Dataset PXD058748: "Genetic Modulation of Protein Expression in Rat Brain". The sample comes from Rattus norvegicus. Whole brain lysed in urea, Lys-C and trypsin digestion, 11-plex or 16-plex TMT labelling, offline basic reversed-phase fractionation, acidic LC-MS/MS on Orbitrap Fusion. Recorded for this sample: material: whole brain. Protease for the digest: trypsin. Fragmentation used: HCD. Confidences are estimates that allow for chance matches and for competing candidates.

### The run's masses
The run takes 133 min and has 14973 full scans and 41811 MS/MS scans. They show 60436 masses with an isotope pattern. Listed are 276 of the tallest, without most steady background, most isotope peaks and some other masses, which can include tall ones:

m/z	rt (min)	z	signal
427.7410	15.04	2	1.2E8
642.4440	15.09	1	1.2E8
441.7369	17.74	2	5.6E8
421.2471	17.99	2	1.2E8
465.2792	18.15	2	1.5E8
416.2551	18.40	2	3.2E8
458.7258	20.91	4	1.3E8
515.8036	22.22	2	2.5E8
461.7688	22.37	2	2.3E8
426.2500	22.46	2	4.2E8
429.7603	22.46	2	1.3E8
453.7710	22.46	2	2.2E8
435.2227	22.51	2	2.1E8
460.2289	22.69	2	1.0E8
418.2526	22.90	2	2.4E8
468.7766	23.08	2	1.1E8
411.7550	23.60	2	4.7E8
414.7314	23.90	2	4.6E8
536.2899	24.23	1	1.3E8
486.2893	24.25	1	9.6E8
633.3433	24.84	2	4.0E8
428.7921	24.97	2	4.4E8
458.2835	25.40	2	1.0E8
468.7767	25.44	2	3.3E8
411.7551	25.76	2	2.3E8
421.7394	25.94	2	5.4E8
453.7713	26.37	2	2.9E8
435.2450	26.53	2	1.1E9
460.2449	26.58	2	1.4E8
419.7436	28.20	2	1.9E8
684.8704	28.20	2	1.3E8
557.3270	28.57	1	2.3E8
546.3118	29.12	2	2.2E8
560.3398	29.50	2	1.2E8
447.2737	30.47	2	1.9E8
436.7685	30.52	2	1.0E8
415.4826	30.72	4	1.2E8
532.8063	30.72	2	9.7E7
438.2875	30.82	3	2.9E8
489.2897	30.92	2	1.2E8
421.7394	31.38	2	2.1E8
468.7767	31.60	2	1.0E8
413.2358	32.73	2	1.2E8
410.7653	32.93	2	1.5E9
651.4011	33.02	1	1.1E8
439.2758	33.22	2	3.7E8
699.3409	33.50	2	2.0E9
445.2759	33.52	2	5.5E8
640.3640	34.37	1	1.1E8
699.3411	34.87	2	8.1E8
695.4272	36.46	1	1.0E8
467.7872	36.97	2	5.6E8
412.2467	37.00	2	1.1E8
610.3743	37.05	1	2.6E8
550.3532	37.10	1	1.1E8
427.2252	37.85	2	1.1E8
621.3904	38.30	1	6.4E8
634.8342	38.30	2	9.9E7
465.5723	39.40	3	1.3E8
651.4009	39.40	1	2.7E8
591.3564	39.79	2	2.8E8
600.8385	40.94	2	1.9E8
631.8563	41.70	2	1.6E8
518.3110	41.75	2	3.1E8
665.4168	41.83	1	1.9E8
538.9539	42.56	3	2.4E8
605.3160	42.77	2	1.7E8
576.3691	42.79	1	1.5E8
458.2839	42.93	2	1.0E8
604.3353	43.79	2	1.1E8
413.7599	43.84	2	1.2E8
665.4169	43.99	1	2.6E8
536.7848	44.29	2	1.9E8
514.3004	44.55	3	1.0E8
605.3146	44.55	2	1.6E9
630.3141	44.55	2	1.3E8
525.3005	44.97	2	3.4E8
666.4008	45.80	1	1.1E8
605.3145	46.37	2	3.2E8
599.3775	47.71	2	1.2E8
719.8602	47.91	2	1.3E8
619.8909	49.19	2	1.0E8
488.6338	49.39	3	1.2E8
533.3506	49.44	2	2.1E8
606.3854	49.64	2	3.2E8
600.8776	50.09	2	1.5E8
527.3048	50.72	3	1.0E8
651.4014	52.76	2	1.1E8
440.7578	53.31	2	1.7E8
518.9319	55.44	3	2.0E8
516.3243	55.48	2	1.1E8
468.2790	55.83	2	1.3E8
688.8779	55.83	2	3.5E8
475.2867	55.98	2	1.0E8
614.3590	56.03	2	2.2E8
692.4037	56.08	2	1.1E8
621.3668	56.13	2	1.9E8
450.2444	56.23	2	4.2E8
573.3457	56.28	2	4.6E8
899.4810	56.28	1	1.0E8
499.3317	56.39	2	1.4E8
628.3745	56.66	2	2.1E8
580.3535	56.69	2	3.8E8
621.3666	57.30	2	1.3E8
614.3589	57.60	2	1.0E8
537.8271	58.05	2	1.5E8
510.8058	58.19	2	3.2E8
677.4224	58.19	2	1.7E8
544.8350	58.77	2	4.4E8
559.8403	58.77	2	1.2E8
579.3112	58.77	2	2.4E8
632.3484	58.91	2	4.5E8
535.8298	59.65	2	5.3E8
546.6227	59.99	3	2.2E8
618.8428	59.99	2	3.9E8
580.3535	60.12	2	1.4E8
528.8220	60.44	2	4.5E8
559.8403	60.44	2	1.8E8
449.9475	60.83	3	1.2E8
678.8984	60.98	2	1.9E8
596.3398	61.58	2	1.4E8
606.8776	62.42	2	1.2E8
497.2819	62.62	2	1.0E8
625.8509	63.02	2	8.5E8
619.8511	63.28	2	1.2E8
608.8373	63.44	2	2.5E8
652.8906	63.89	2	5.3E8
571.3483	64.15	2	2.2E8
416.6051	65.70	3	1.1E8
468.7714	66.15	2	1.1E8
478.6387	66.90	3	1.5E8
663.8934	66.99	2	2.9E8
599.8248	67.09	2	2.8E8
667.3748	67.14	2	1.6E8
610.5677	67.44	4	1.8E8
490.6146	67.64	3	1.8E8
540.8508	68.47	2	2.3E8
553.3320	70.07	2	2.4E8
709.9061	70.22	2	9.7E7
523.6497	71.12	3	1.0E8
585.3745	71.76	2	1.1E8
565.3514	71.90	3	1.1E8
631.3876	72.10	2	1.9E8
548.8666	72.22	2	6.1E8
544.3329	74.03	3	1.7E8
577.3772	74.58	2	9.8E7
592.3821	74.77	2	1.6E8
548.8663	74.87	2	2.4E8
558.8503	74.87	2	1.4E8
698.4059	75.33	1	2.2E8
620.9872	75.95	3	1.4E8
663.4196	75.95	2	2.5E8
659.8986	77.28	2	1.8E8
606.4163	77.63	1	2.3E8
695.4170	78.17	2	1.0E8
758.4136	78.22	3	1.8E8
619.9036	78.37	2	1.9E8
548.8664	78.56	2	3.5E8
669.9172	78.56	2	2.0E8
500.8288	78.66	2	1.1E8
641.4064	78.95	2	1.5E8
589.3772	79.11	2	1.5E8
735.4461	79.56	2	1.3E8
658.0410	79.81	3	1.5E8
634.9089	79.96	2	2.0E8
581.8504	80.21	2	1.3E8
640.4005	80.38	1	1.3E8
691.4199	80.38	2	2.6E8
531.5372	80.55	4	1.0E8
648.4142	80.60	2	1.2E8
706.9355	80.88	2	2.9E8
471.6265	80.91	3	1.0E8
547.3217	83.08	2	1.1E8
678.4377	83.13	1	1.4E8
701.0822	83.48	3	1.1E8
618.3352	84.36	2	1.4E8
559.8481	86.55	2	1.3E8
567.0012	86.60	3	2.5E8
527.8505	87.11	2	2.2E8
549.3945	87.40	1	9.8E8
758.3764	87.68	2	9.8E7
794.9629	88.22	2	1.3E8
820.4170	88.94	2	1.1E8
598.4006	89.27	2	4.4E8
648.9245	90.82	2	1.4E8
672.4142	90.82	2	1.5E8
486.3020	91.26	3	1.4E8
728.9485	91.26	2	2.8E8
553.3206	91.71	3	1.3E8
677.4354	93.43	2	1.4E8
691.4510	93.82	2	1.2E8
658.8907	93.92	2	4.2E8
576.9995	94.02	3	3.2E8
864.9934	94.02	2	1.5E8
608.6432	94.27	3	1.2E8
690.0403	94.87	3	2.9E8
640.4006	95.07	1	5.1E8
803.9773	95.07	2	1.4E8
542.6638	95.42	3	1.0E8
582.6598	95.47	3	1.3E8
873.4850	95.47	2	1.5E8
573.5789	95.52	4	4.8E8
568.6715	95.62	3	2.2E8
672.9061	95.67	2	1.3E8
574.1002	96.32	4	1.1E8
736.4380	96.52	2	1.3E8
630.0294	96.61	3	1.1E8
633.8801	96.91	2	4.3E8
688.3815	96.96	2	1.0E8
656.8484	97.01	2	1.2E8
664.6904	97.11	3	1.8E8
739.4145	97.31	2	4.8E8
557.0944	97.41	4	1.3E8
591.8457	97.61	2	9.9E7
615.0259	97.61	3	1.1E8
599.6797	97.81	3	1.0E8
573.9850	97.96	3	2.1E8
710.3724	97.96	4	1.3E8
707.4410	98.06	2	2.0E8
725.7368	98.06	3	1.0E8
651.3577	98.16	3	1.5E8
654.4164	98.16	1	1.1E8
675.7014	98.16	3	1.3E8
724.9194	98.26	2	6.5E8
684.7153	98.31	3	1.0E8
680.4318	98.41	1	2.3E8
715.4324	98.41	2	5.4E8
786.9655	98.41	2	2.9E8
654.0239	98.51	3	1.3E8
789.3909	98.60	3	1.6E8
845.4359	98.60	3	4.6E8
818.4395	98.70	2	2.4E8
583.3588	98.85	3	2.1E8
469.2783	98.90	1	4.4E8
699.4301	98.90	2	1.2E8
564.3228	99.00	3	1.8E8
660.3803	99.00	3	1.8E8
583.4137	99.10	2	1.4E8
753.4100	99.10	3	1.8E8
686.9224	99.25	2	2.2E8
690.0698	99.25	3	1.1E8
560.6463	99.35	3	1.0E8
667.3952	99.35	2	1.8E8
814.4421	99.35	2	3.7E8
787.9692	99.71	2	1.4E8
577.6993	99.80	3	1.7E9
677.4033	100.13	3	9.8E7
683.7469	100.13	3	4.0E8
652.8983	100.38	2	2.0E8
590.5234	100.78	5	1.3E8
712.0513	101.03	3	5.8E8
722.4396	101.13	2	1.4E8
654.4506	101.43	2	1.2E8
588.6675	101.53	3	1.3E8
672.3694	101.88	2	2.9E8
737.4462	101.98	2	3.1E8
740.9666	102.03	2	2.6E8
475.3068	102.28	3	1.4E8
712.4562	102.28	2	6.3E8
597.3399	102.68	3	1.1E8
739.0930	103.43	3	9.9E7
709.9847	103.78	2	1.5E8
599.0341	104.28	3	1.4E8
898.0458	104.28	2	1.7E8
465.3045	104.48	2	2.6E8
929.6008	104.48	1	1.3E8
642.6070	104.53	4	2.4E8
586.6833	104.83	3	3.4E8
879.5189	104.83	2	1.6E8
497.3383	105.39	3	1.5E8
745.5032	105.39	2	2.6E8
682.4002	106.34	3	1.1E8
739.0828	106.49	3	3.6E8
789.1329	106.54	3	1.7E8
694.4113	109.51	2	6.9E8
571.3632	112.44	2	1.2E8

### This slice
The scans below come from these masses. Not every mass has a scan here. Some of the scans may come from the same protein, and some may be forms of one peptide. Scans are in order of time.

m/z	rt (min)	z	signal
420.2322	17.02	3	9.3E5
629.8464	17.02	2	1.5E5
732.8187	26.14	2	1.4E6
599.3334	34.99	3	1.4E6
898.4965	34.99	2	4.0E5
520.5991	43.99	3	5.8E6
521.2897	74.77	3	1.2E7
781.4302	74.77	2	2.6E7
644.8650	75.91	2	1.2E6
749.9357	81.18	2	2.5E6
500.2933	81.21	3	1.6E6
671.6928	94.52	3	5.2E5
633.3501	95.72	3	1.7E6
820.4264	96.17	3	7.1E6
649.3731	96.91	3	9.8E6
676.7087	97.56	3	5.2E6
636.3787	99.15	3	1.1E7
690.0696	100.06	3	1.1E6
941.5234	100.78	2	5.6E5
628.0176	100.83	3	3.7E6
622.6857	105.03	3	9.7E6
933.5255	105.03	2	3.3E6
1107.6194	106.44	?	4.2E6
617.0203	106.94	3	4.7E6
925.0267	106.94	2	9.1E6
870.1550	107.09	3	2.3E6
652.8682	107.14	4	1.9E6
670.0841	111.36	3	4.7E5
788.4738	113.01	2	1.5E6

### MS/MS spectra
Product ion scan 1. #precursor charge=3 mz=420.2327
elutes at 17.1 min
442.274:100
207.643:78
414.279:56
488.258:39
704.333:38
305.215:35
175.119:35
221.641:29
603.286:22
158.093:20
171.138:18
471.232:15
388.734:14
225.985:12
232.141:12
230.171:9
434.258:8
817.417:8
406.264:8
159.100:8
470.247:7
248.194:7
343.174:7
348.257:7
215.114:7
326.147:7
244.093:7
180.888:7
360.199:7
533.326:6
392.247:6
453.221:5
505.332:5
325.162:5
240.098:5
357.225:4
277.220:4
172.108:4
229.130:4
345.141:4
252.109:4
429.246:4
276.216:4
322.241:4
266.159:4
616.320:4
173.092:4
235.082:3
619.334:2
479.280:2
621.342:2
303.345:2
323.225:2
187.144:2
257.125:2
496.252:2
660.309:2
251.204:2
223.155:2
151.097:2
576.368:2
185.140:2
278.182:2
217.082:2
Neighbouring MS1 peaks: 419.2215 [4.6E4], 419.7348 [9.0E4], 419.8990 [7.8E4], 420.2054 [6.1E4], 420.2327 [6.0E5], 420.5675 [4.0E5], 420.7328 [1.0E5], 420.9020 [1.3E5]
ID: (tmtpro)-HITDQQGR (99%)
Protein: Krev interaction trapped protein 1 (Krit1, A6K277)
Peak identities:
- 442.274: b1
- 414.279: a1
- 488.258: y4
- 704.333: y6
- 305.215: intact tag
- 175.119: y1
- 221.641: b1^2+
- 603.286: y5
- 158.093: y1-17
- 471.232: y4-17
- 232.141: y2
- 817.417: y7
- 470.247: y4-18
- 343.174: y3-17
- 215.114: y2-17
- 244.093: internal-DQ
- 360.199: y3
- 229.130: internal-QQ-28
- 345.141: internal-TDQ
- 257.125: internal-QQ
- 278.182: b2^2+
- 217.082: internal-TD

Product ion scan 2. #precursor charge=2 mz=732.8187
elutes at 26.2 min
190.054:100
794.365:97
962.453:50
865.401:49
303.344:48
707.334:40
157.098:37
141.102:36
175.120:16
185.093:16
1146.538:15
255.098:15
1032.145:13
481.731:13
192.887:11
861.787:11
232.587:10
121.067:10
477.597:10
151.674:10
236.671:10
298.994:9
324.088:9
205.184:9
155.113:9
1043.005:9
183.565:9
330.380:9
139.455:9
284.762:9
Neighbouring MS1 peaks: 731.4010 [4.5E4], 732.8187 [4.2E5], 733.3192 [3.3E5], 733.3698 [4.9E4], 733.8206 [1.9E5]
ID: (ac)-M(ox)EPSPASGGSETTR (99%)
Protein: Probable proton-coupled zinc antiporter SLC30A3 (Slc30a3, Q6QIX3)
Peak identities:
- 190.054: b1
- 794.365: y8
- 962.453: y10
- 865.401: y9
- 707.334: y7
- 157.098: internal-PS-28
- 175.120: y1
- 185.093: internal-PS
- 1146.538: y12
- 255.098: b2-64
- 481.731: y10^2+

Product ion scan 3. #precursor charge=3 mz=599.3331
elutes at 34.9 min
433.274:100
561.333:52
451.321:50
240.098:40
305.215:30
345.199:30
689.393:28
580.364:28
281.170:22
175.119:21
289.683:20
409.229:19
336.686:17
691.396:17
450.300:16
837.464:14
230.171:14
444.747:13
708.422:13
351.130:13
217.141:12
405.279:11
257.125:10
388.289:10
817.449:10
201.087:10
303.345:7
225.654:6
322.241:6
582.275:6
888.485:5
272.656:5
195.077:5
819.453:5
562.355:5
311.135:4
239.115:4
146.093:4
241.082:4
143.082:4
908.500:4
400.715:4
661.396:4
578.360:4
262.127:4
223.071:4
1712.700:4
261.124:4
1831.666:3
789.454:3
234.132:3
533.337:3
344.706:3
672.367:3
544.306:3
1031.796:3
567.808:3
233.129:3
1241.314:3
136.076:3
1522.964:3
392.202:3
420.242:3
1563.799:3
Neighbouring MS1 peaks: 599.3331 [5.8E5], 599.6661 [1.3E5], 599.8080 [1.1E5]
ID: (tmtpro)-QQQQAAEQEK(tmtpro) (99%)
Protein: Tumor protein p53 binding protein, 2 (Tp53bp2, A0A8I6AMB5)
Peak identities:
- 433.274: b1
- 561.333: b2
- 451.321: y1
- 305.215: intact tag
- 689.393: b3
- 580.364: y2
- 691.396: y3-17
- 837.464: y4
- 708.422: y3
- 405.279: a1
- 257.125: internal-QQ
- 817.449: b4
- 201.087: internal-AE
- 888.485: b5
- 819.453: y4-18
- 562.355: y2-18
- 143.082: internal-AA
- 908.500: y5
- 661.396: a3
- 789.454: a4
- 533.337: a2
- 672.367: b3-17
- 544.306: b2-17

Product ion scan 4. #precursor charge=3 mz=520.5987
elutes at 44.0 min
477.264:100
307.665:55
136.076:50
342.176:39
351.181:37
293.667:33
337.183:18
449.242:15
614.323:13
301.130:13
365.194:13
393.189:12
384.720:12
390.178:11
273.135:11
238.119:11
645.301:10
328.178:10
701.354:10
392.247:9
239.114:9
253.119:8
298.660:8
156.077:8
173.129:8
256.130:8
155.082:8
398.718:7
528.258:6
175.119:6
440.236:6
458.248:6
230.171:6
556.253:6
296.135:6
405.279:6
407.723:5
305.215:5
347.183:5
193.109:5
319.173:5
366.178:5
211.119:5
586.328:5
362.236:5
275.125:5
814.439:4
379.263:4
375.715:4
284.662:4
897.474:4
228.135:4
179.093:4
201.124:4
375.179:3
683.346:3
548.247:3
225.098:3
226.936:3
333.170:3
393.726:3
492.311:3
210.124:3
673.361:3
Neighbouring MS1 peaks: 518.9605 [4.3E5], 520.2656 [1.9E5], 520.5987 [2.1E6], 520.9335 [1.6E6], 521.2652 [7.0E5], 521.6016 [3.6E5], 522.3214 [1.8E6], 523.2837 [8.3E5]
ID: (tmtpro)-GDHSLTPGTHYA (99%)
Protein: Calcium release-activated calcium channel protein 1 (Orai1, Q5M848)
Peak identities:
- 477.264: b2
- 307.665: b3^2+
- 136.076: Imm-Y
- 342.176: b4-18^2+
- 351.181: b4^2+
- 449.242: b6-18^2+
- 614.323: b3
- 301.130: internal-HY
- 393.189: internal-PGTH
- 390.178: y3
- 273.135: internal-HY-28
- 238.119: internal-TPG-18
- 645.301: y6
- 701.354: b4
- 239.114: internal-TH
- 253.119: y2
- 298.660: b3-18^2+
- 173.129: internal-SL-28
- 256.130: internal-TPG
- 155.082: internal-PG
- 398.718: b5-18^2+
- 458.248: b6^2+
- 556.253: internal-PGTHY
- 296.135: internal-GTH
- 407.723: b5^2+
- 305.215: intact tag
- 211.119: internal-TH-28
- 586.328: a3
- 362.236: b1
- 814.439: b5
- 897.474: b6-18
- 201.124: internal-SL
- 683.346: b4-18
- 548.247: y5
- 225.098: internal-HS
- 673.361: a4

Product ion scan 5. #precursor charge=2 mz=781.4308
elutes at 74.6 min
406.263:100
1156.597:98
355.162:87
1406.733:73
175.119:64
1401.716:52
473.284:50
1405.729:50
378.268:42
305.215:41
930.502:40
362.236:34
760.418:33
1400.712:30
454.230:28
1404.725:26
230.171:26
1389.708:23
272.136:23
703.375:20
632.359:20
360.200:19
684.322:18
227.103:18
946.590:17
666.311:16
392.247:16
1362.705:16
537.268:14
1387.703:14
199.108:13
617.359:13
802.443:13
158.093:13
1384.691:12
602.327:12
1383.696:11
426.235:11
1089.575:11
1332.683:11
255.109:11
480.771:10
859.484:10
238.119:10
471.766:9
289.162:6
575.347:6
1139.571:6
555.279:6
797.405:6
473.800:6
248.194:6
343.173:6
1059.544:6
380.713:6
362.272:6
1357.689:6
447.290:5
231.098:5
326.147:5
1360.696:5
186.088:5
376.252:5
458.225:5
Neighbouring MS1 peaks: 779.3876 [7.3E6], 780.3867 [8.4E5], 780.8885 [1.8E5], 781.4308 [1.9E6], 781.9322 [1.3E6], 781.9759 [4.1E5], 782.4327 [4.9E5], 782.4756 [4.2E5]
ID: (tmtpro)-TPEQVTEIANR (99%)
Protein: Mitochondrial import inner membrane translocase subunit TIM50 (Timm50, D3ZJX5)
Peak identities:
- 406.263: b1
- 1156.597: y10
- 355.162: internal-PEQ
- 175.119: y1
- 473.284: y4
- 378.268: a1
- 305.215: intact tag
- 930.502: y8
- 760.418: b4
- 454.230: internal-PEQV
- 272.136: y2-17
- 703.375: y6
- 632.359: b3
- 360.200: y3
- 684.322: internal-PEQVTE
- 227.103: internal-PE
- 199.108: internal-PE-28
- 802.443: y7
- 158.093: y1-17
- 602.327: y5
- 1089.575: b7
- 859.484: b5
- 289.162: y2
- 1139.571: y10-17
- 555.279: internal-PEQVT
- 343.173: y3-17
- 1059.544: y9
- 231.098: internal-TE
- 186.088: internal-AN
- 458.225: internal-EQVT

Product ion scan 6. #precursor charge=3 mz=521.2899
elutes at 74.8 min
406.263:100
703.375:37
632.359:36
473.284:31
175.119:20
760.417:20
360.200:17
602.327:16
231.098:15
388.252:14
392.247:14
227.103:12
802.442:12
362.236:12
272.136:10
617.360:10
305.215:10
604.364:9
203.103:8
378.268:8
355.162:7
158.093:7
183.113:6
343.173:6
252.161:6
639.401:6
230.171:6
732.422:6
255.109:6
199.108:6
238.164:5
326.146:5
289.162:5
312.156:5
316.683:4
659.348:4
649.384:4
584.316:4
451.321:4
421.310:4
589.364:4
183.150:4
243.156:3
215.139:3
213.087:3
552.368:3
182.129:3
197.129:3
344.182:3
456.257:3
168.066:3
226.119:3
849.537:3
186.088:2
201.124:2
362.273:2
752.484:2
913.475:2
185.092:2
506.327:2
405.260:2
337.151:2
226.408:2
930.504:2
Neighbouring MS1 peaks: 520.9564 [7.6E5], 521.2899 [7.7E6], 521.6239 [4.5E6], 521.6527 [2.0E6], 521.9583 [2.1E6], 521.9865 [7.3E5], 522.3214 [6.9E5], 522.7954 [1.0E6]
Same neutral mass as scan 5, at another charge and at about the same time. Recurring here: that scan's y1, y2, y3, y4, y5, y6, y7 and y8.
ID: (tmtpro)-TPEQVTEIANR (99%)
Protein: Mitochondrial import inner membrane translocase subunit TIM50 (Timm50, D3ZJX5)
Peak identities:
- 406.263: b1
- 703.375: y6
- 632.359: b3
- 473.284: y4
- 175.119: y1
- 760.417: b4
- 360.200: y3
- 602.327: y5
- 231.098: internal-TE
- 227.103: internal-PE
- 802.442: y7
- 272.136: y2-17
- 305.215: intact tag
- 604.364: a3
- 203.103: internal-TE-28
- 378.268: a1
- 355.162: internal-PEQ
- 158.093: y1-17
- 183.113: internal-VT-18
- 343.173: y3-17
- 732.422: a4
- 199.108: internal-PE-28
- 289.162: y2
- 584.316: y5-18
- 213.087: internal-TE-18
- 344.182: internal-TEI
- 456.257: y4-17
- 186.088: internal-AN
- 201.124: internal-VT
- 913.475: y8-17
- 337.151: internal-PEQ-18
- 930.504: y8

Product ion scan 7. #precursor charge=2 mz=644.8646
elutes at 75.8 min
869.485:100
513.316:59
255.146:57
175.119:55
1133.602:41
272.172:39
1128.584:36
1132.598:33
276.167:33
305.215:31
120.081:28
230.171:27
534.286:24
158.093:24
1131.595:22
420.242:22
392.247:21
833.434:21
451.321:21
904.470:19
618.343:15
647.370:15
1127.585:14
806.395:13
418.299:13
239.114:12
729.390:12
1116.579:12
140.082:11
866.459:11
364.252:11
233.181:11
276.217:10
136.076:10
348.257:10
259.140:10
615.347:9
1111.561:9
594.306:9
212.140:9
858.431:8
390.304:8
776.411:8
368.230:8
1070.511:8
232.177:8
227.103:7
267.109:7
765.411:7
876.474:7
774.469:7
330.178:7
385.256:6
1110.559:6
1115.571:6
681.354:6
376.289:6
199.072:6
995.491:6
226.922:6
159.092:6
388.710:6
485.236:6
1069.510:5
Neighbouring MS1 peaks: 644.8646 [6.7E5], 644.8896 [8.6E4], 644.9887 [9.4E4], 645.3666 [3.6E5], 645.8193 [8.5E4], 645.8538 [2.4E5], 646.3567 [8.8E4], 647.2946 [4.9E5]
ID: (tmtpro)-DGGIEGALPR (99%)
Protein: DiGeorge syndrome critical region gene 2 (Dgcr2, A0ABK0LK94)
Peak identities:
- 869.485: y9
- 513.316: y5
- 255.146: y2-17
- 175.119: y1
- 272.172: y2
- 305.215: intact tag
- 534.286: b3
- 158.093: y1-17
- 420.242: b1
- 392.247: a1
- 833.434: b6
- 904.470: b7
- 647.370: b4
- 776.411: b5
- 368.230: y3-17
- 876.474: a7
- 385.256: y3

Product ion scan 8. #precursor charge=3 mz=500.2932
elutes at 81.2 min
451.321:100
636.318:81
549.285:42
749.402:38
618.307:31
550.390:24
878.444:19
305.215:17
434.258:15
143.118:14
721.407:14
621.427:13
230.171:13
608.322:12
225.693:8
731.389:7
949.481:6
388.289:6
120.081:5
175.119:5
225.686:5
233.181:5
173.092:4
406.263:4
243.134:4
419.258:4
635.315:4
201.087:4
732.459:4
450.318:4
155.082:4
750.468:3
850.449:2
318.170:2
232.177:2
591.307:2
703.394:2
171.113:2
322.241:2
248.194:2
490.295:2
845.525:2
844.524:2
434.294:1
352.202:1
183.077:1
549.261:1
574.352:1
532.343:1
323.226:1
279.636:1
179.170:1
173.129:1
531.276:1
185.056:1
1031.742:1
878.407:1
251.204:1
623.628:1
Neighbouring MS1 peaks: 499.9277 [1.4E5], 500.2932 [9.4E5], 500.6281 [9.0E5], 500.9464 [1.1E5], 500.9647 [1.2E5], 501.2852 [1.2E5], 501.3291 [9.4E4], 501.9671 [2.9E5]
ID: (tmtpro)-EDSLEAVK(tmtpro) (99%)
Protein: CAP-Gly domain-containing linker protein 1 (Clip1, Q9JK25)
Peak identities:
- 451.321: y1
- 636.318: b3
- 549.285: b2
- 749.402: b4
- 618.307: b3-18
- 550.390: y2
- 878.444: b5
- 305.215: intact tag
- 434.258: b1
- 143.118: internal-AV-28
- 721.407: a4
- 621.427: y3
- 608.322: a3
- 731.389: b4-18
- 949.481: b6
- 173.092: internal-EA-28
- 406.263: a1
- 243.134: internal-LE
- 201.087: internal-EA
- 732.459: y4-18
- 750.468: y4
- 850.449: a5
- 171.113: internal-AV
- 434.294: y1-17
- 183.077: internal-EA-18
- 531.276: b2-18

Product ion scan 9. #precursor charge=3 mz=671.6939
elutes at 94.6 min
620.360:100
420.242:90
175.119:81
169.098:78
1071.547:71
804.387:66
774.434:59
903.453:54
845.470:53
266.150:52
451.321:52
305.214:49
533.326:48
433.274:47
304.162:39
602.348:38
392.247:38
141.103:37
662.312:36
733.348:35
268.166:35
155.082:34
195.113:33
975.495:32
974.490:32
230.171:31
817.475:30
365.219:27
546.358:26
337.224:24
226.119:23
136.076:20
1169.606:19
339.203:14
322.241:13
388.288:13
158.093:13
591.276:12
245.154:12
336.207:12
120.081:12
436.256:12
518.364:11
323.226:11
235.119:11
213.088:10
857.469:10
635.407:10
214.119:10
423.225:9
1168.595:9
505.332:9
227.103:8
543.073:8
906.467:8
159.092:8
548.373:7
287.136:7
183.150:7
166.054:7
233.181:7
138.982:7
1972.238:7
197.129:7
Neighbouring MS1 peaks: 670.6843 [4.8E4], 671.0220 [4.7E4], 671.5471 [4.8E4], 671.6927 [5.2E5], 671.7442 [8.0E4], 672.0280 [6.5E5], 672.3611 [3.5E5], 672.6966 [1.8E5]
ID: (tmtpro)-DLSPGAPPAVAAAASEER (99%)
Protein: HECT-type E3 ubiquitin transferase (Hectd2, A0A0G2JYF3)
Peak identities:
- 620.360: b3
- 420.242: b1
- 175.119: y1
- 169.098: internal-AP
- 1071.547: y11
- 804.387: y8
- 774.434: b5
- 903.453: y9
- 845.470: b6
- 266.150: internal-APP
- 305.214: intact tag
- 533.326: b2
- 304.162: y2
- 602.348: b3-18
- 392.247: a1
- 141.103: internal-AP-28
- 662.312: y6
- 733.348: y7
- 268.166: internal-PAV
- 155.082: internal-PG
- 195.113: internal-PP
- 975.495: y10 M+1
- 974.490: y10
- 817.475: a6
- 365.219: internal-PPAV
- 226.119: internal-PGA
- 339.203: internal-PAVA
- 158.093: y1-17
- 591.276: y5
- 436.256: internal-PPAVA
- 214.119: internal-AAA
- 1168.595: y12
- 505.332: a2
- 287.136: y2-17

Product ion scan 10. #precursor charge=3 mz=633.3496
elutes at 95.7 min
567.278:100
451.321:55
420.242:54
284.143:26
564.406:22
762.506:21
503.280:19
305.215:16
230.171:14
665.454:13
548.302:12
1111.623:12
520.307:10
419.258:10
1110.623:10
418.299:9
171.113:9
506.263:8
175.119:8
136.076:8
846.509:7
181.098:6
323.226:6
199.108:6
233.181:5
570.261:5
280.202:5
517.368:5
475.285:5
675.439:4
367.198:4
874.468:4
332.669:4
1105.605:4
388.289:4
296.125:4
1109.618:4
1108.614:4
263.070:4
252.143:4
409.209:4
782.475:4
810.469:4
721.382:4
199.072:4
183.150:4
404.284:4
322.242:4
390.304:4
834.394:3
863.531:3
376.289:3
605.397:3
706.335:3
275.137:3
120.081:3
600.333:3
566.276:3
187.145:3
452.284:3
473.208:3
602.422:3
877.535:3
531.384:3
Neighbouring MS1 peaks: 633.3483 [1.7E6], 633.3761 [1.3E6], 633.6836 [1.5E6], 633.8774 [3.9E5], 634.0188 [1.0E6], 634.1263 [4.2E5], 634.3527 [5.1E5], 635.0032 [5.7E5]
ID: (tmtpro)-DM(ox)PPLM(ox)DPTLK(tmtpro) (99%)
Protein: glutathione transferase (Gstt3, A0A8I6GKZ0)
Peak identities:
- 567.278: b2
- 451.321: y1
- 420.242: b1
- 564.406: y2
- 762.506: y4
- 503.280: b2-64
- 305.215: intact tag
- 665.454: y3
- 171.113: internal-PT-28
- 181.098: internal-PT-18
- 199.108: internal-PT
- 570.261: internal-PPLM(ox)D
- 874.468: b5
- 263.070: internal-M(ox)D
- 810.469: b5-64
- 600.333: b3-64
- 473.208: internal-PLM(ox)D
- 877.535: y5

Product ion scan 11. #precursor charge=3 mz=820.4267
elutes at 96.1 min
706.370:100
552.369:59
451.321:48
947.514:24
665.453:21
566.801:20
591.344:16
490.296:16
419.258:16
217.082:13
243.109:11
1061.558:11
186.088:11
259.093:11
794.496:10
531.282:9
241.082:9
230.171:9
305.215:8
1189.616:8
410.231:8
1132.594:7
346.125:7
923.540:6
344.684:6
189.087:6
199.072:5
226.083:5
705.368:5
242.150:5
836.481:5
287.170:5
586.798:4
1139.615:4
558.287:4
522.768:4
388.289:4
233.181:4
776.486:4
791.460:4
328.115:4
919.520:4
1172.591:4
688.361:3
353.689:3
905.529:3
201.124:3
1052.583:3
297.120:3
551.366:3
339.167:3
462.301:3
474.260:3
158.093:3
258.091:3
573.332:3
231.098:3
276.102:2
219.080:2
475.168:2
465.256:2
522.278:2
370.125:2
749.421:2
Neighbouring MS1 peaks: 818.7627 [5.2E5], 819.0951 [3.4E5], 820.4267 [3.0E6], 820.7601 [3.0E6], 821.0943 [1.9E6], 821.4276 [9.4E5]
ID: (tmtpro)-NATDLQNAGMSEEELTK(tmtpro) (99%)
Protein: Peroxisomal biogenesis factor 19 (rCG_20208, A6JG24)
Peak identities:
- 706.370: b4
- 552.369: y2
- 451.321: y1
- 947.514: b6
- 665.453: y3
- 591.344: b3
- 490.296: b2
- 419.258: b1
- 217.082: internal-TD
- 243.109: internal-QN
- 1061.558: b7
- 186.088: internal-NA
- 259.093: internal-EE
- 794.496: y4
- 241.082: internal-EE-18
- 305.215: intact tag
- 1189.616: b9
- 1132.594: b8
- 346.125: internal-SEE
- 923.540: y5
- 189.087: internal-TD-28
- 199.072: internal-TD-18
- 242.150: internal-LQ
- 1139.615: y7
- 776.486: y4-18
- 328.115: internal-SEE-18
- 919.520: a6
- 1172.591: b9-17
- 688.361: b4-18
- 905.529: y5-18
- 1052.583: y6
- 462.301: a2
- 158.093: internal-NA-28
- 258.091: internal-GMS-18
- 573.332: b3-18
- 231.098: internal-EE-28
- 276.102: internal-GMS
- 219.080: internal-MS
- 475.168: internal-SEEE

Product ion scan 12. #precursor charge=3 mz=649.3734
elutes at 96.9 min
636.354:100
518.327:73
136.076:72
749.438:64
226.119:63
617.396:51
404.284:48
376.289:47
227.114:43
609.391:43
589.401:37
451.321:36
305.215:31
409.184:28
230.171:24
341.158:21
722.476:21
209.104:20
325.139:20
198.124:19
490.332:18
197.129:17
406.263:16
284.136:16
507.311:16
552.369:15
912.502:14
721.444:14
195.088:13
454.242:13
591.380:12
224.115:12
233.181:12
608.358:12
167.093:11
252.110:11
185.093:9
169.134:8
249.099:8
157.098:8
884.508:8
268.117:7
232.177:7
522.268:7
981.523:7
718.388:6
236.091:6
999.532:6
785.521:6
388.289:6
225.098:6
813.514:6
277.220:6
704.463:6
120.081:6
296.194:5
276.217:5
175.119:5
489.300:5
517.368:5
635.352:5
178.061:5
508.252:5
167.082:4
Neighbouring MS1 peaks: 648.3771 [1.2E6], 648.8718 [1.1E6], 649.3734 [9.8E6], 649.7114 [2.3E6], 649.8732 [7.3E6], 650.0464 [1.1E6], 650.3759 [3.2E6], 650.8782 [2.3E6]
ID: (tmtpro)-TTELYSPQLGTK(tmtpro) (99%)
Protein: Phosphodiesterase (Pde8b, A0A8I5ZTX5)
Peak identities:
- 636.354: b3
- 136.076: Imm-Y
- 749.438: b4
- 609.391: y3
- 451.321: y1
- 305.215: intact tag
- 722.476: y4
- 406.263: b1
- 507.311: b2
- 552.369: y2
- 912.502: b5
- 721.444: a4
- 591.380: y3-18
- 608.358: a3
- 884.508: a5
- 981.523: b6-18
- 999.532: b6
- 704.463: y4-18
- 296.194: y3-18^2+
- 489.300: b2-18

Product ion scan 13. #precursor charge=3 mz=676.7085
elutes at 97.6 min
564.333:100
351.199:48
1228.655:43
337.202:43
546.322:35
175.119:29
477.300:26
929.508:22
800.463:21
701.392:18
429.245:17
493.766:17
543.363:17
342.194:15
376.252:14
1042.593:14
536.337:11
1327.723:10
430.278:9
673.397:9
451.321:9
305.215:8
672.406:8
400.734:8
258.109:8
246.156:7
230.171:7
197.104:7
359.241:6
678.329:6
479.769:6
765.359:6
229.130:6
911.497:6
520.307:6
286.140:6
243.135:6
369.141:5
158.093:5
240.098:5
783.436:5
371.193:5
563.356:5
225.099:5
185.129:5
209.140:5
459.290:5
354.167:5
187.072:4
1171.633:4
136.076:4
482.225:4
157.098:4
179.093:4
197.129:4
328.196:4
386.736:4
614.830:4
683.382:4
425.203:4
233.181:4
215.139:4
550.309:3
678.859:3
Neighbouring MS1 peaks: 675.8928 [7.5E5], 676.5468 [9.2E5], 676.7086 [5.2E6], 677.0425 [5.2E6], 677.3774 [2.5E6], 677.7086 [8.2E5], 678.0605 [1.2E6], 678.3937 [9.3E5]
ID: (tmtpro)-ATSHVGEIEQELALAR (99%)
Protein: CAP-Gly domain-containing linker protein 1 (Clip1, Q9JK25)
Peak identities:
- 564.333: b3
- 351.199: b4^2+
- 1228.655: b9
- 546.322: b3-18
- 175.119: y1
- 477.300: b2
- 929.508: y8
- 800.463: b5
- 701.392: b4
- 429.245: b6^2+
- 493.766: b7^2+
- 543.363: y5
- 342.194: b4-18^2+
- 376.252: b1
- 1042.593: y9
- 536.337: a3
- 1327.723: y12
- 430.278: y4
- 673.397: a4
- 305.215: intact tag
- 672.406: y6
- 400.734: b5^2+
- 258.109: internal-EQ
- 246.156: y2
- 197.104: internal-SH-28
- 359.241: y3
- 229.130: y2-17
- 911.497: y8-18
- 286.140: internal-VGE
- 243.135: internal-EI
- 158.093: y1-17
- 240.098: internal-EQ-18
- 783.436: y7-17
- 371.193: internal-IEQ
- 225.099: internal-SH
- 185.129: internal-LA
- 459.290: b2-18
- 187.072: internal-GE
- 1171.633: y10
- 157.098: internal-VG
- 328.196: y6-17^2+
- 614.830: b9^2+
- 683.382: b4-18
- 215.139: internal-EI-28
- 550.309: b8^2+
- 678.859: b10^2+

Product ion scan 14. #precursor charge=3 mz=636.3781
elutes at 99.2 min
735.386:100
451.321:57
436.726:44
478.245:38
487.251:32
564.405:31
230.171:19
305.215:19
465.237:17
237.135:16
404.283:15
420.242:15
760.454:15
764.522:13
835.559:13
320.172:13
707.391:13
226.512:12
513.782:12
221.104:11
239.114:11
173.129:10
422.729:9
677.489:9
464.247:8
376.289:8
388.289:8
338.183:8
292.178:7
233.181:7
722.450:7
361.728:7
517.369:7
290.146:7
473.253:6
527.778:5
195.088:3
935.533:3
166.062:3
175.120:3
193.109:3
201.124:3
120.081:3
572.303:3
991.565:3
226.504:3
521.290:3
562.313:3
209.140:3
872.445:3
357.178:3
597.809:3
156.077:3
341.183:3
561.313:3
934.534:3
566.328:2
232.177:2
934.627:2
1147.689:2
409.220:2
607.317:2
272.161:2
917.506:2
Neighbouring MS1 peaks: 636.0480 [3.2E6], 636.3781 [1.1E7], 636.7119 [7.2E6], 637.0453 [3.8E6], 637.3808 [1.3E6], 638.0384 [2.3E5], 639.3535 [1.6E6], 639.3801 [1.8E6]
ID: (tmtpro)-DTDVHTVASLLK(tmtpro) (99%)
Protein: Rho GTPase activating protein 25 (Arhgap25, A0A8I6A5M6)
Peak identities:
- 735.386: b4
- 451.321: y1
- 436.726: b5^2+
- 478.245: b6-18^2+
- 487.251: b6^2+
- 564.405: y2
- 305.215: intact tag
- 237.135: internal-VH
- 420.242: b1
- 764.522: y4
- 835.559: y5
- 320.172: internal-VHT-18
- 707.391: a4
- 221.104: internal-HT-18
- 239.114: internal-HT
- 173.129: internal-TV-28
- 677.489: y3
- 338.183: internal-VHT
- 527.778: b7-18^2+
- 201.124: internal-TV
- 572.303: b8^2+
- 521.290: b2
- 209.140: internal-VH-28
- 872.445: b5
- 934.627: y6
- 409.220: internal-HTVA
- 272.161: internal-TVA

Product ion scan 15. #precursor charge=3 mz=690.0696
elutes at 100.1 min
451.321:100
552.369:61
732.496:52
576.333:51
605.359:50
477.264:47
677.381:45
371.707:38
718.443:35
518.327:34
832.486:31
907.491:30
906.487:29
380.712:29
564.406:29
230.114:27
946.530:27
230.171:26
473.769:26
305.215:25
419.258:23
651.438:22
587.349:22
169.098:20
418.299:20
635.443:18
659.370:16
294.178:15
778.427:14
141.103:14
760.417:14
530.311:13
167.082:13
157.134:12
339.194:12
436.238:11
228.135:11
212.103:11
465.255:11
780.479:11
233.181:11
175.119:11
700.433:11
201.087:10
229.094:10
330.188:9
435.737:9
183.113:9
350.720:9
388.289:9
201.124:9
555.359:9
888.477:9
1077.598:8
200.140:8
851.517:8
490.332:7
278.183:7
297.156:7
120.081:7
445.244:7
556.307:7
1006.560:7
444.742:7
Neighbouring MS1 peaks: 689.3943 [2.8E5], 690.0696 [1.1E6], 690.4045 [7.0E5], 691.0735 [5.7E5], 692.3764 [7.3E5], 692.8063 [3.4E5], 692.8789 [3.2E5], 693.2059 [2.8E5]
ID: (tmtpro)-NVSLNNLSAAEVTK(tmtpro) (99%)
Protein: NADH dehydrogenase [ubiquinone] 1 alpha subcomplex subunit 2 (Ndufa2, D3ZS58)
Peak identities:
- 451.321: y1
- 552.369: y2
- 605.359: b3
- 718.443: b4
- 518.327: b2
- 832.486: b5
- 230.114: internal-SAA
- 946.530: b6
- 305.215: intact tag
- 419.258: b1
- 651.438: y3
- 587.349: b3-18
- 212.103: internal-SAA-18
- 780.479: y4
- 700.433: b4-18
- 851.517: y5
- 490.332: a2

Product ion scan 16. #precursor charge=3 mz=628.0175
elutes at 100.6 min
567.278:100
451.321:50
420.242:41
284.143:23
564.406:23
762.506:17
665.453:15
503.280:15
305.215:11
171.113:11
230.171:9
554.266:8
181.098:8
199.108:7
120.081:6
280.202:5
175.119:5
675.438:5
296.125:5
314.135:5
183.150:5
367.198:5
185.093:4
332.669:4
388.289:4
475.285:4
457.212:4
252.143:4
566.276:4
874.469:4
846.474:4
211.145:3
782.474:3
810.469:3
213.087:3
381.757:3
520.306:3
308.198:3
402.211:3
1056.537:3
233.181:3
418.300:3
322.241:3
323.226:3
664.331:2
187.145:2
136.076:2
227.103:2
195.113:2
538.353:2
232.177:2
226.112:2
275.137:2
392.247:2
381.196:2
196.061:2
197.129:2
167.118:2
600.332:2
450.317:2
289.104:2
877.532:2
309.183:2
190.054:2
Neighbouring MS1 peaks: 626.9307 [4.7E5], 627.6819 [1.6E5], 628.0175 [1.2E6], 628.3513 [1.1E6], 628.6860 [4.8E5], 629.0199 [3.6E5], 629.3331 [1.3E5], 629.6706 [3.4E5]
Compared with scan 10, the neutral mass is about 16.00 Da lighter. Recurring here: scan 10's b1, b2, b5, y1, y2, y3, y4 and y5.
ID: (tmtpro)-DM(ox)PPLMDPTLK(tmtpro) (99%)
Protein: glutathione transferase (Gstt3, A0A8I6GKZ0)
Peak identities:
- 567.278: b2
- 451.321: y1
- 420.242: b1
- 564.406: y2
- 762.506: y4
- 665.453: y3
- 503.280: b2-64
- 305.215: intact tag
- 171.113: internal-PT-28
- 554.266: internal-PPLMD
- 181.098: internal-PT-18
- 199.108: internal-PT
- 296.125: internal-DPT-18
- 314.135: internal-DPT
- 183.150: internal-PL-28
- 185.093: internal-DP-28
- 457.212: internal-PLMD
- 874.469: b5
- 846.474: a5
- 211.145: internal-PL
- 810.469: b5-64
- 213.087: internal-DP
- 381.757: y4^2+
- 308.198: internal-PPL
- 1056.537: b7-64
- 664.331: b3
- 195.113: internal-PP
- 392.247: a1
- 167.118: internal-PP-28
- 600.332: b3-64
- 877.532: y5

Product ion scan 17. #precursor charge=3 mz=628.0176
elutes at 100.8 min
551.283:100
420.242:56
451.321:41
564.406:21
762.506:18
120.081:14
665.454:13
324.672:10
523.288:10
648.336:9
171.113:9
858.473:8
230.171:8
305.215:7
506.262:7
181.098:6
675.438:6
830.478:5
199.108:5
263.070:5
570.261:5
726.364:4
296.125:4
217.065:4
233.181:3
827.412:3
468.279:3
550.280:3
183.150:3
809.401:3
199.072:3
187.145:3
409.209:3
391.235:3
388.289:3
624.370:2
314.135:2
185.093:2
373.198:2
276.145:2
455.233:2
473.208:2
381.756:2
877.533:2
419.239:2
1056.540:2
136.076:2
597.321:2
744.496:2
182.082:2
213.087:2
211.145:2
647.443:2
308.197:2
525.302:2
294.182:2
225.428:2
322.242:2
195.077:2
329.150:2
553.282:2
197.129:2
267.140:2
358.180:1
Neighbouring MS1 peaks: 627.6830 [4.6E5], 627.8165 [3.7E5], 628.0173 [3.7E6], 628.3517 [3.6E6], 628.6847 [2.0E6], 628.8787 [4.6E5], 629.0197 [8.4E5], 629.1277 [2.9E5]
The same precursor as scan 16 and at about the same time. A modification may sit on another residue here, which would move the fragments between the two sites. The peaks in common include scan 16's b1, y1, y2, y3, y4, y4^2+ and y5.
ID: (tmtpro)-DMPPLM(ox)DPTLK(tmtpro) (99%)
Protein: glutathione transferase (Gstt3, A0A8I6GKZ0)
Peak identities:
- 551.283: b2
- 420.242: b1
- 451.321: y1
- 564.406: y2
- 762.506: y4
- 665.454: y3
- 523.288: a2
- 648.336: b3
- 171.113: internal-PT-28
- 858.473: b5
- 305.215: intact tag
- 181.098: internal-PT-18
- 830.478: a5
- 199.108: internal-PT
- 263.070: internal-M(ox)D
- 570.261: internal-PPLM(ox)D
- 296.125: internal-DPT-18
- 183.150: internal-PL-28
- 314.135: internal-DPT
- 185.093: internal-DP-28
- 455.233: internal-PPLM(ox)
- 473.208: internal-PLM(ox)D
- 381.756: y4^2+
- 877.533: y5
- 1056.540: b7-64
- 744.496: y4-18
- 213.087: internal-DP
- 211.145: internal-PL
- 647.443: y3-18
- 308.197: internal-PPL
- 358.180: internal-PLM(ox)

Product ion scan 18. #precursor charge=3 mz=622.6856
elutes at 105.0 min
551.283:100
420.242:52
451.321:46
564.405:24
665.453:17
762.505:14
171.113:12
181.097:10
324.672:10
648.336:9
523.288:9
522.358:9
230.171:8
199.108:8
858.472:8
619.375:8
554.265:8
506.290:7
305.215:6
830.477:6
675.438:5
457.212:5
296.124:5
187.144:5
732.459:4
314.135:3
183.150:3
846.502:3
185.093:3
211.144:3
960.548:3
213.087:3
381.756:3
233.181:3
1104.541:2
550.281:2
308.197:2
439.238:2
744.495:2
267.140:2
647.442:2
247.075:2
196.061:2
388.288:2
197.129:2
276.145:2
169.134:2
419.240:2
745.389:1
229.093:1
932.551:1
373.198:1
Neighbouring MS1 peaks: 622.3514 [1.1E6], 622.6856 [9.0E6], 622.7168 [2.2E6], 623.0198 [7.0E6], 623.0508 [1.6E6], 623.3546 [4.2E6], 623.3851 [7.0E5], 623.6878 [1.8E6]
Relative to scan 16, the neutral mass is about 16.00 Da lighter. The peaks in common include that scan's b1, y1, y2, y3, y4 and y4^2+. Shifted by that mass: that scan's b2 to 551.283, b3 to 648.336, b5 to 858.472.
ID: (tmtpro)-DMPPLMDPTLK(tmtpro) (99%)
Protein: glutathione transferase (Gstt3, A0A8I6GKZ0)
Peak identities:
- 551.283: b2
- 420.242: b1
- 451.321: y1
- 564.405: y2
- 665.453: y3
- 762.505: y4
- 171.113: internal-PT-28
- 181.097: internal-PT-18
- 648.336: b3
- 523.288: a2
- 199.108: internal-PT
- 858.472: b5
- 554.265: internal-PPLMD
- 305.215: intact tag
- 830.477: a5
- 457.212: internal-PLMD
- 296.124: internal-DPT-18
- 314.135: internal-DPT
- 183.150: internal-PL-28
- 185.093: internal-DP-28
- 211.144: internal-PL
- 213.087: internal-DP
- 381.756: y4^2+
- 1104.541: b7
- 308.197: internal-PPL
- 439.238: internal-MPPL
- 744.495: y4-18
- 647.442: y3-18
- 247.075: internal-MD
- 745.389: b4

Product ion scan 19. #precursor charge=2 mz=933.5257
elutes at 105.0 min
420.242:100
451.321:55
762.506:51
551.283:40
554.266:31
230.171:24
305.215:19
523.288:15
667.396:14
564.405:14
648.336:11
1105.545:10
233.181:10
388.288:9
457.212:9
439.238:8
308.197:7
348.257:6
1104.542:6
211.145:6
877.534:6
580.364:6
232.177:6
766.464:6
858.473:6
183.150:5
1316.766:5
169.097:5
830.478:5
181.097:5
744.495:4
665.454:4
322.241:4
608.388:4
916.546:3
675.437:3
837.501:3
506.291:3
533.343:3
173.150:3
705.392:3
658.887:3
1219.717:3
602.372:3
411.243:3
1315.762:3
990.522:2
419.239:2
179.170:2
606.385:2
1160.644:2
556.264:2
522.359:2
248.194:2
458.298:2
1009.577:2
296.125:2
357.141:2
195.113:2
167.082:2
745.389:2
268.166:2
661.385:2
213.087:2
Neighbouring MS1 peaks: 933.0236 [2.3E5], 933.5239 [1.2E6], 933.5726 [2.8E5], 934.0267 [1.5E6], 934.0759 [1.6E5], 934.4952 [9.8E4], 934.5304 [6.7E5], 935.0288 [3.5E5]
Same neutral mass as scan 18, at another charge and at about the same time. Recurring here: scan 18's b3, b4, b5, b7, y1, y2, y3 and y4.
ID: (tmtpro)-DMPPLMDPTLK(tmtpro) (99%)
Protein: glutathione transferase (Gstt3, A0A8I6GKZ0)
Peak identities:
- 420.242: b1
- 451.321: y1
- 762.506: y4
- 551.283: b2
- 554.266: internal-PPLMD
- 305.215: intact tag
- 523.288: a2
- 564.405: y2
- 648.336: b3
- 457.212: internal-PLMD
- 439.238: internal-MPPL
- 308.197: internal-PPL
- 1104.542: b7
- 211.145: internal-PL
- 877.534: y5
- 858.473: b5
- 183.150: internal-PL-28
- 830.478: a5
- 744.495: y4-18
- 665.454: y3
- 1315.762: y9
- 195.113: internal-PP
- 745.389: b4
- 213.087: internal-DP

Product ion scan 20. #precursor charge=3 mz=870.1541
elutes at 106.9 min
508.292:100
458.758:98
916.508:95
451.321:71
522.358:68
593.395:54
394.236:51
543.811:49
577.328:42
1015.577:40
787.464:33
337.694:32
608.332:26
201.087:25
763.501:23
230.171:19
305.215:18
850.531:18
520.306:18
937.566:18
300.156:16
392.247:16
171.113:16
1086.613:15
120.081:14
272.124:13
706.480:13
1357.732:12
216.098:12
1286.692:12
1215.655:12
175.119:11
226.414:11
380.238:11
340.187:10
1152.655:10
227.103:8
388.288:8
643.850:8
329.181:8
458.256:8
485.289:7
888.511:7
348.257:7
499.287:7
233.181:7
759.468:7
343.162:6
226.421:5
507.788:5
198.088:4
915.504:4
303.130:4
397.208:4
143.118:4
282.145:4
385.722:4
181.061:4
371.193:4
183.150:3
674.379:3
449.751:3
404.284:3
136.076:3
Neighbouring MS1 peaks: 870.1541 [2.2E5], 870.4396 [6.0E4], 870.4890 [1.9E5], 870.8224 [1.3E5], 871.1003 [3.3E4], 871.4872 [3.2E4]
ID: (tmtpro)-SQGPLEVAEAAVSQSSGLAAK(tmtpro) (99%)
Protein: Core histone macro-H2A (Macroh2a2, B1WC28)
Peak identities:
- 916.508: b6
- 451.321: y1
- 522.358: y2
- 593.395: y3
- 577.328: b3
- 1015.577: b7
- 787.464: b5
- 201.087: internal-AE
- 763.501: y5
- 305.215: intact tag
- 850.531: y6
- 520.306: b2
- 937.566: y7
- 300.156: internal-EVA
- 392.247: b1
- 171.113: internal-VA
- 1086.613: b8
- 272.124: internal-AEA
- 706.480: y4
- 1357.732: b11
- 216.098: internal-SQ
- 1286.692: b10
- 1215.655: b9
- 340.187: internal-PLE
- 1152.655: y9
- 329.181: internal-AAVS
- 888.511: a6
- 759.468: a5
- 343.162: internal-AEAA
- 198.088: internal-SQ-18
- 303.130: internal-SQS
- 397.208: internal-GPLE
- 143.118: internal-VA-28
- 282.145: internal-EVA-18
- 371.193: internal-VAEA
- 674.379: b4

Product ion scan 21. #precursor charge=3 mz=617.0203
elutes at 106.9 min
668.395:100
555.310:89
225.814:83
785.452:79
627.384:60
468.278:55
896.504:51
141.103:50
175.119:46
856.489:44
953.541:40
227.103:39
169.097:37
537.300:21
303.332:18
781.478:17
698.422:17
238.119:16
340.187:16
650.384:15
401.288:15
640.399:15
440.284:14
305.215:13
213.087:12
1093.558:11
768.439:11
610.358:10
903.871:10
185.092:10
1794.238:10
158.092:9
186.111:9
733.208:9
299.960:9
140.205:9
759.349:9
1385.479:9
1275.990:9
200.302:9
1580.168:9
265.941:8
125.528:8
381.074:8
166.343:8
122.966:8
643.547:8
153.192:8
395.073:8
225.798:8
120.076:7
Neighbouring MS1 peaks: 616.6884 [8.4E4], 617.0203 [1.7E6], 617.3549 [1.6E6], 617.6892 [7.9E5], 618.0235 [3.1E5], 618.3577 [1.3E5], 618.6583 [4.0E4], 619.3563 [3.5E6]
ID: (tmtpro)-YSLIDPASAPELLR (99%)
Protein: CAP-Gly domain-containing linker protein 2 (Clip2, O55156)
Peak identities:
- 668.395: b3
- 555.310: b2
- 785.452: y7
- 627.384: y5
- 468.278: b1
- 896.504: b5
- 141.103: internal-PA-28
- 175.119: y1
- 856.489: y8
- 953.541: y9
- 227.103: internal-PE
- 169.097: internal-PA
- 537.300: b2-18
- 781.478: b4
- 698.422: y6
- 340.187: internal-PEL
- 650.384: b3-18
- 401.288: y3
- 640.399: a3
- 440.284: a1
- 305.215: intact tag
- 213.087: internal-DP
- 610.358: y5-17
- 185.092: internal-DP-28
- 158.092: y1-17

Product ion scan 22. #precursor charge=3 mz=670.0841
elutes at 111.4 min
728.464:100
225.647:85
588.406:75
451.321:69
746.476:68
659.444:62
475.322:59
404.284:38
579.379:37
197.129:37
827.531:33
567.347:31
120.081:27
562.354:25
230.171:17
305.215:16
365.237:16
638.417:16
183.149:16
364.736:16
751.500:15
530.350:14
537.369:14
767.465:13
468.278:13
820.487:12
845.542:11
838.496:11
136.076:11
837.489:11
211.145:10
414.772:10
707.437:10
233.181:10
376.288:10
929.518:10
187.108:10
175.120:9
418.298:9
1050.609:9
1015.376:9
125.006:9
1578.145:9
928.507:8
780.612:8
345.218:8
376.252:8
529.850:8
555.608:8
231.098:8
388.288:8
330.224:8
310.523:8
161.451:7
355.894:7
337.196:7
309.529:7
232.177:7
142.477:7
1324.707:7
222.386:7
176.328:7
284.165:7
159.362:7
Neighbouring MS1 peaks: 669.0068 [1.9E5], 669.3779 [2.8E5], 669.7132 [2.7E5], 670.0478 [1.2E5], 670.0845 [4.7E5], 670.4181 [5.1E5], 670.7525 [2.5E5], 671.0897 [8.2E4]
ID: (tmtpro)-VALASVLTELQQK(tmtpro) (99%)
Protein: AP-4 complex subunit epsilon (Ap4e1, A0ABK0M9P9)
Peak identities:
- 728.464: b5-18
- 588.406: b3
- 451.321: y1
- 746.476: b5
- 659.444: b4
- 475.322: b2
- 404.284: b1
- 579.379: y2
- 827.531: b6-18
- 562.354: y2-17
- 305.215: intact tag
- 767.465: y11^2+
- 845.542: b6
- 707.437: y3
- 376.288: a1
- 187.108: internal-SV
- 1050.609: y6
- 231.098: internal-TE

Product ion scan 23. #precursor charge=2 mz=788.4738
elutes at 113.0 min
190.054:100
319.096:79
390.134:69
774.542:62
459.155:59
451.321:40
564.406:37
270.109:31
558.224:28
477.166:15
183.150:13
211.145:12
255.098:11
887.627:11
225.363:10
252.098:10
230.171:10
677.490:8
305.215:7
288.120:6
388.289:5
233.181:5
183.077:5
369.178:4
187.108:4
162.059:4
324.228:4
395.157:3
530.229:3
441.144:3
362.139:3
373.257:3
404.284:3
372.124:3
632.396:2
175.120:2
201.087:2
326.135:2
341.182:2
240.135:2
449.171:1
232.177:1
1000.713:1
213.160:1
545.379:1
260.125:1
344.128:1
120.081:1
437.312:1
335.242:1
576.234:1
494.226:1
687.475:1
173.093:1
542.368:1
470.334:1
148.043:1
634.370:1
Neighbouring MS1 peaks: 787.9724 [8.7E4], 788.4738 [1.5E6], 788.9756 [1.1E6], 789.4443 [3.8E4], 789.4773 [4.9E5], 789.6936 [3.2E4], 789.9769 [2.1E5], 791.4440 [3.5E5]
ID: (ac)-M(ox)EASVILPILK(tmtpro) (99%)
Protein: SEC14 domain and spectrin repeat-containing protein 1 (Sestd1, B5DFL9)
Peak identities:
- 190.054: b1
- 319.096: b2
- 390.134: b3
- 774.542: y4
- 459.155: b4-18
- 451.321: y1
- 564.406: y2
- 270.109: internal-EAS-18
- 558.224: b5-18
- 477.166: b4
- 183.150: internal-LP-28
- 211.145: internal-LP
- 255.098: b2-64
- 887.627: y5
- 677.490: y3
- 305.215: intact tag
- 288.120: internal-EAS
- 183.077: internal-EA-18
- 187.108: internal-SV
- 162.059: a1
- 324.228: internal-ILP
- 362.139: a3
- 372.124: b3-18
- 201.087: internal-EA
- 326.135: b3-64
- 449.171: a4
- 1000.713: y6
- 213.160: internal-VI
- 437.312: internal-ILPI
- 576.234: b5
- 173.093: internal-EA-28

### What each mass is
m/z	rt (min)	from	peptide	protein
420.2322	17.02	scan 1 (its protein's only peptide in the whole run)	(tmtpro)-HITDQQGR	Krit1 (rests on one peptide)
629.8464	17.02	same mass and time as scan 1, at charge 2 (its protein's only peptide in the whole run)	(tmtpro)-HITDQQGR	Krit1 (rests on one peptide)
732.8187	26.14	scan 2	(ac)-M(ox)EPSPASGGSETTR	Slc30a3
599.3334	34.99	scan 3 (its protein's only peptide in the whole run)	(tmtpro)-QQQQAAEQEK(tmtpro)	Tp53bp2 (rests on one peptide)
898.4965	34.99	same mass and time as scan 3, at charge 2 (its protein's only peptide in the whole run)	(tmtpro)-QQQQAAEQEK(tmtpro)	Tp53bp2 (rests on one peptide)
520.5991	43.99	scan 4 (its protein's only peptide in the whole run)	(tmtpro)-GDHSLTPGTHYA	Orai1 (rests on one peptide)
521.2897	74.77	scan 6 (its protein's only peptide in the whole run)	(tmtpro)-TPEQVTEIANR	Timm50 (rests on one peptide)
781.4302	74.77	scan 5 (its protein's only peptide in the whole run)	(tmtpro)-TPEQVTEIANR	Timm50 (rests on one peptide)
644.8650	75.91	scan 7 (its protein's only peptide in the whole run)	(tmtpro)-DGGIEGALPR	Dgcr2 (rests on one peptide)
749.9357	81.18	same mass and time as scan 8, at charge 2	(tmtpro)-EDSLEAVK(tmtpro)	Clip1
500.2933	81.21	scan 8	(tmtpro)-EDSLEAVK(tmtpro)	Clip1
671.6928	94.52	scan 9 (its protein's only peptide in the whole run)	(tmtpro)-DLSPGAPPAVAAAASEER	Hectd2 (rests on one peptide)
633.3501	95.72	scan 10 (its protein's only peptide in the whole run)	(tmtpro)-DM(ox)PPLM(ox)DPTLK(tmtpro)	Gstt3 (rests on one peptide)
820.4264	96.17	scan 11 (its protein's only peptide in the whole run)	(tmtpro)-NATDLQNAGMSEEELTK(tmtpro)	Peroxisomal biogenesis factor 19 (A6JG24) (rests on one peptide)
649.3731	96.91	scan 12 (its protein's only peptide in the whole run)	(tmtpro)-TTELYSPQLGTK(tmtpro)	Pde8b (rests on one peptide)
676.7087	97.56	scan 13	(tmtpro)-ATSHVGEIEQELALAR	Clip1
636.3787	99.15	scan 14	(tmtpro)-DTDVHTVASLLK(tmtpro)	Arhgap25
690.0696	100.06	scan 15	(tmtpro)-NVSLNNLSAAEVTK(tmtpro)	Ndufa2
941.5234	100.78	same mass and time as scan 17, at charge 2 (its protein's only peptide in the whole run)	(tmtpro)-DMPPLM(ox)DPTLK(tmtpro)	Gstt3 (rests on one peptide)
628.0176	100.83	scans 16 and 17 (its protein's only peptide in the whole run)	(tmtpro)-DMPPLM(ox)DPTLK(tmtpro)	Gstt3 (rests on one peptide)
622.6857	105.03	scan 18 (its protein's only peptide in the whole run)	(tmtpro)-DMPPLMDPTLK(tmtpro)	Gstt3 (rests on one peptide)
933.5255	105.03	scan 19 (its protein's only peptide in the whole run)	(tmtpro)-DMPPLMDPTLK(tmtpro)	Gstt3 (rests on one peptide)
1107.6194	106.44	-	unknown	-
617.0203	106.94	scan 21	(tmtpro)-YSLIDPASAPELLR	Clip2
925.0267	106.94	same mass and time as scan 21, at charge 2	(tmtpro)-YSLIDPASAPELLR	Clip2
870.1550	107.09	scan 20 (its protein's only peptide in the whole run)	(tmtpro)-SQGPLEVAEAAVSQSSGLAAK(tmtpro)	Macroh2a2 (rests on one peptide)
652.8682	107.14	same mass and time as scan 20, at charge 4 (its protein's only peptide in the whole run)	(tmtpro)-SQGPLEVAEAAVSQSSGLAAK(tmtpro)	Macroh2a2 (rests on one peptide)
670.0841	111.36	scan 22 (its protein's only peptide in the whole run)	(tmtpro)-VALASVLTELQQK(tmtpro)	Ap4e1 (rests on one peptide)
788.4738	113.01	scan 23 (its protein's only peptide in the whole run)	(ac)-M(ox)EASVILPILK(tmtpro)	Sestd1 (rests on one peptide)

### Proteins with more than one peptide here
- Scans 8 and 13: 2 peptides of CAP-Gly domain-containing linker protein 1 (Clip1, Q9JK25). These scans cover residues 380-395 and 695-702 of its 1320 residues.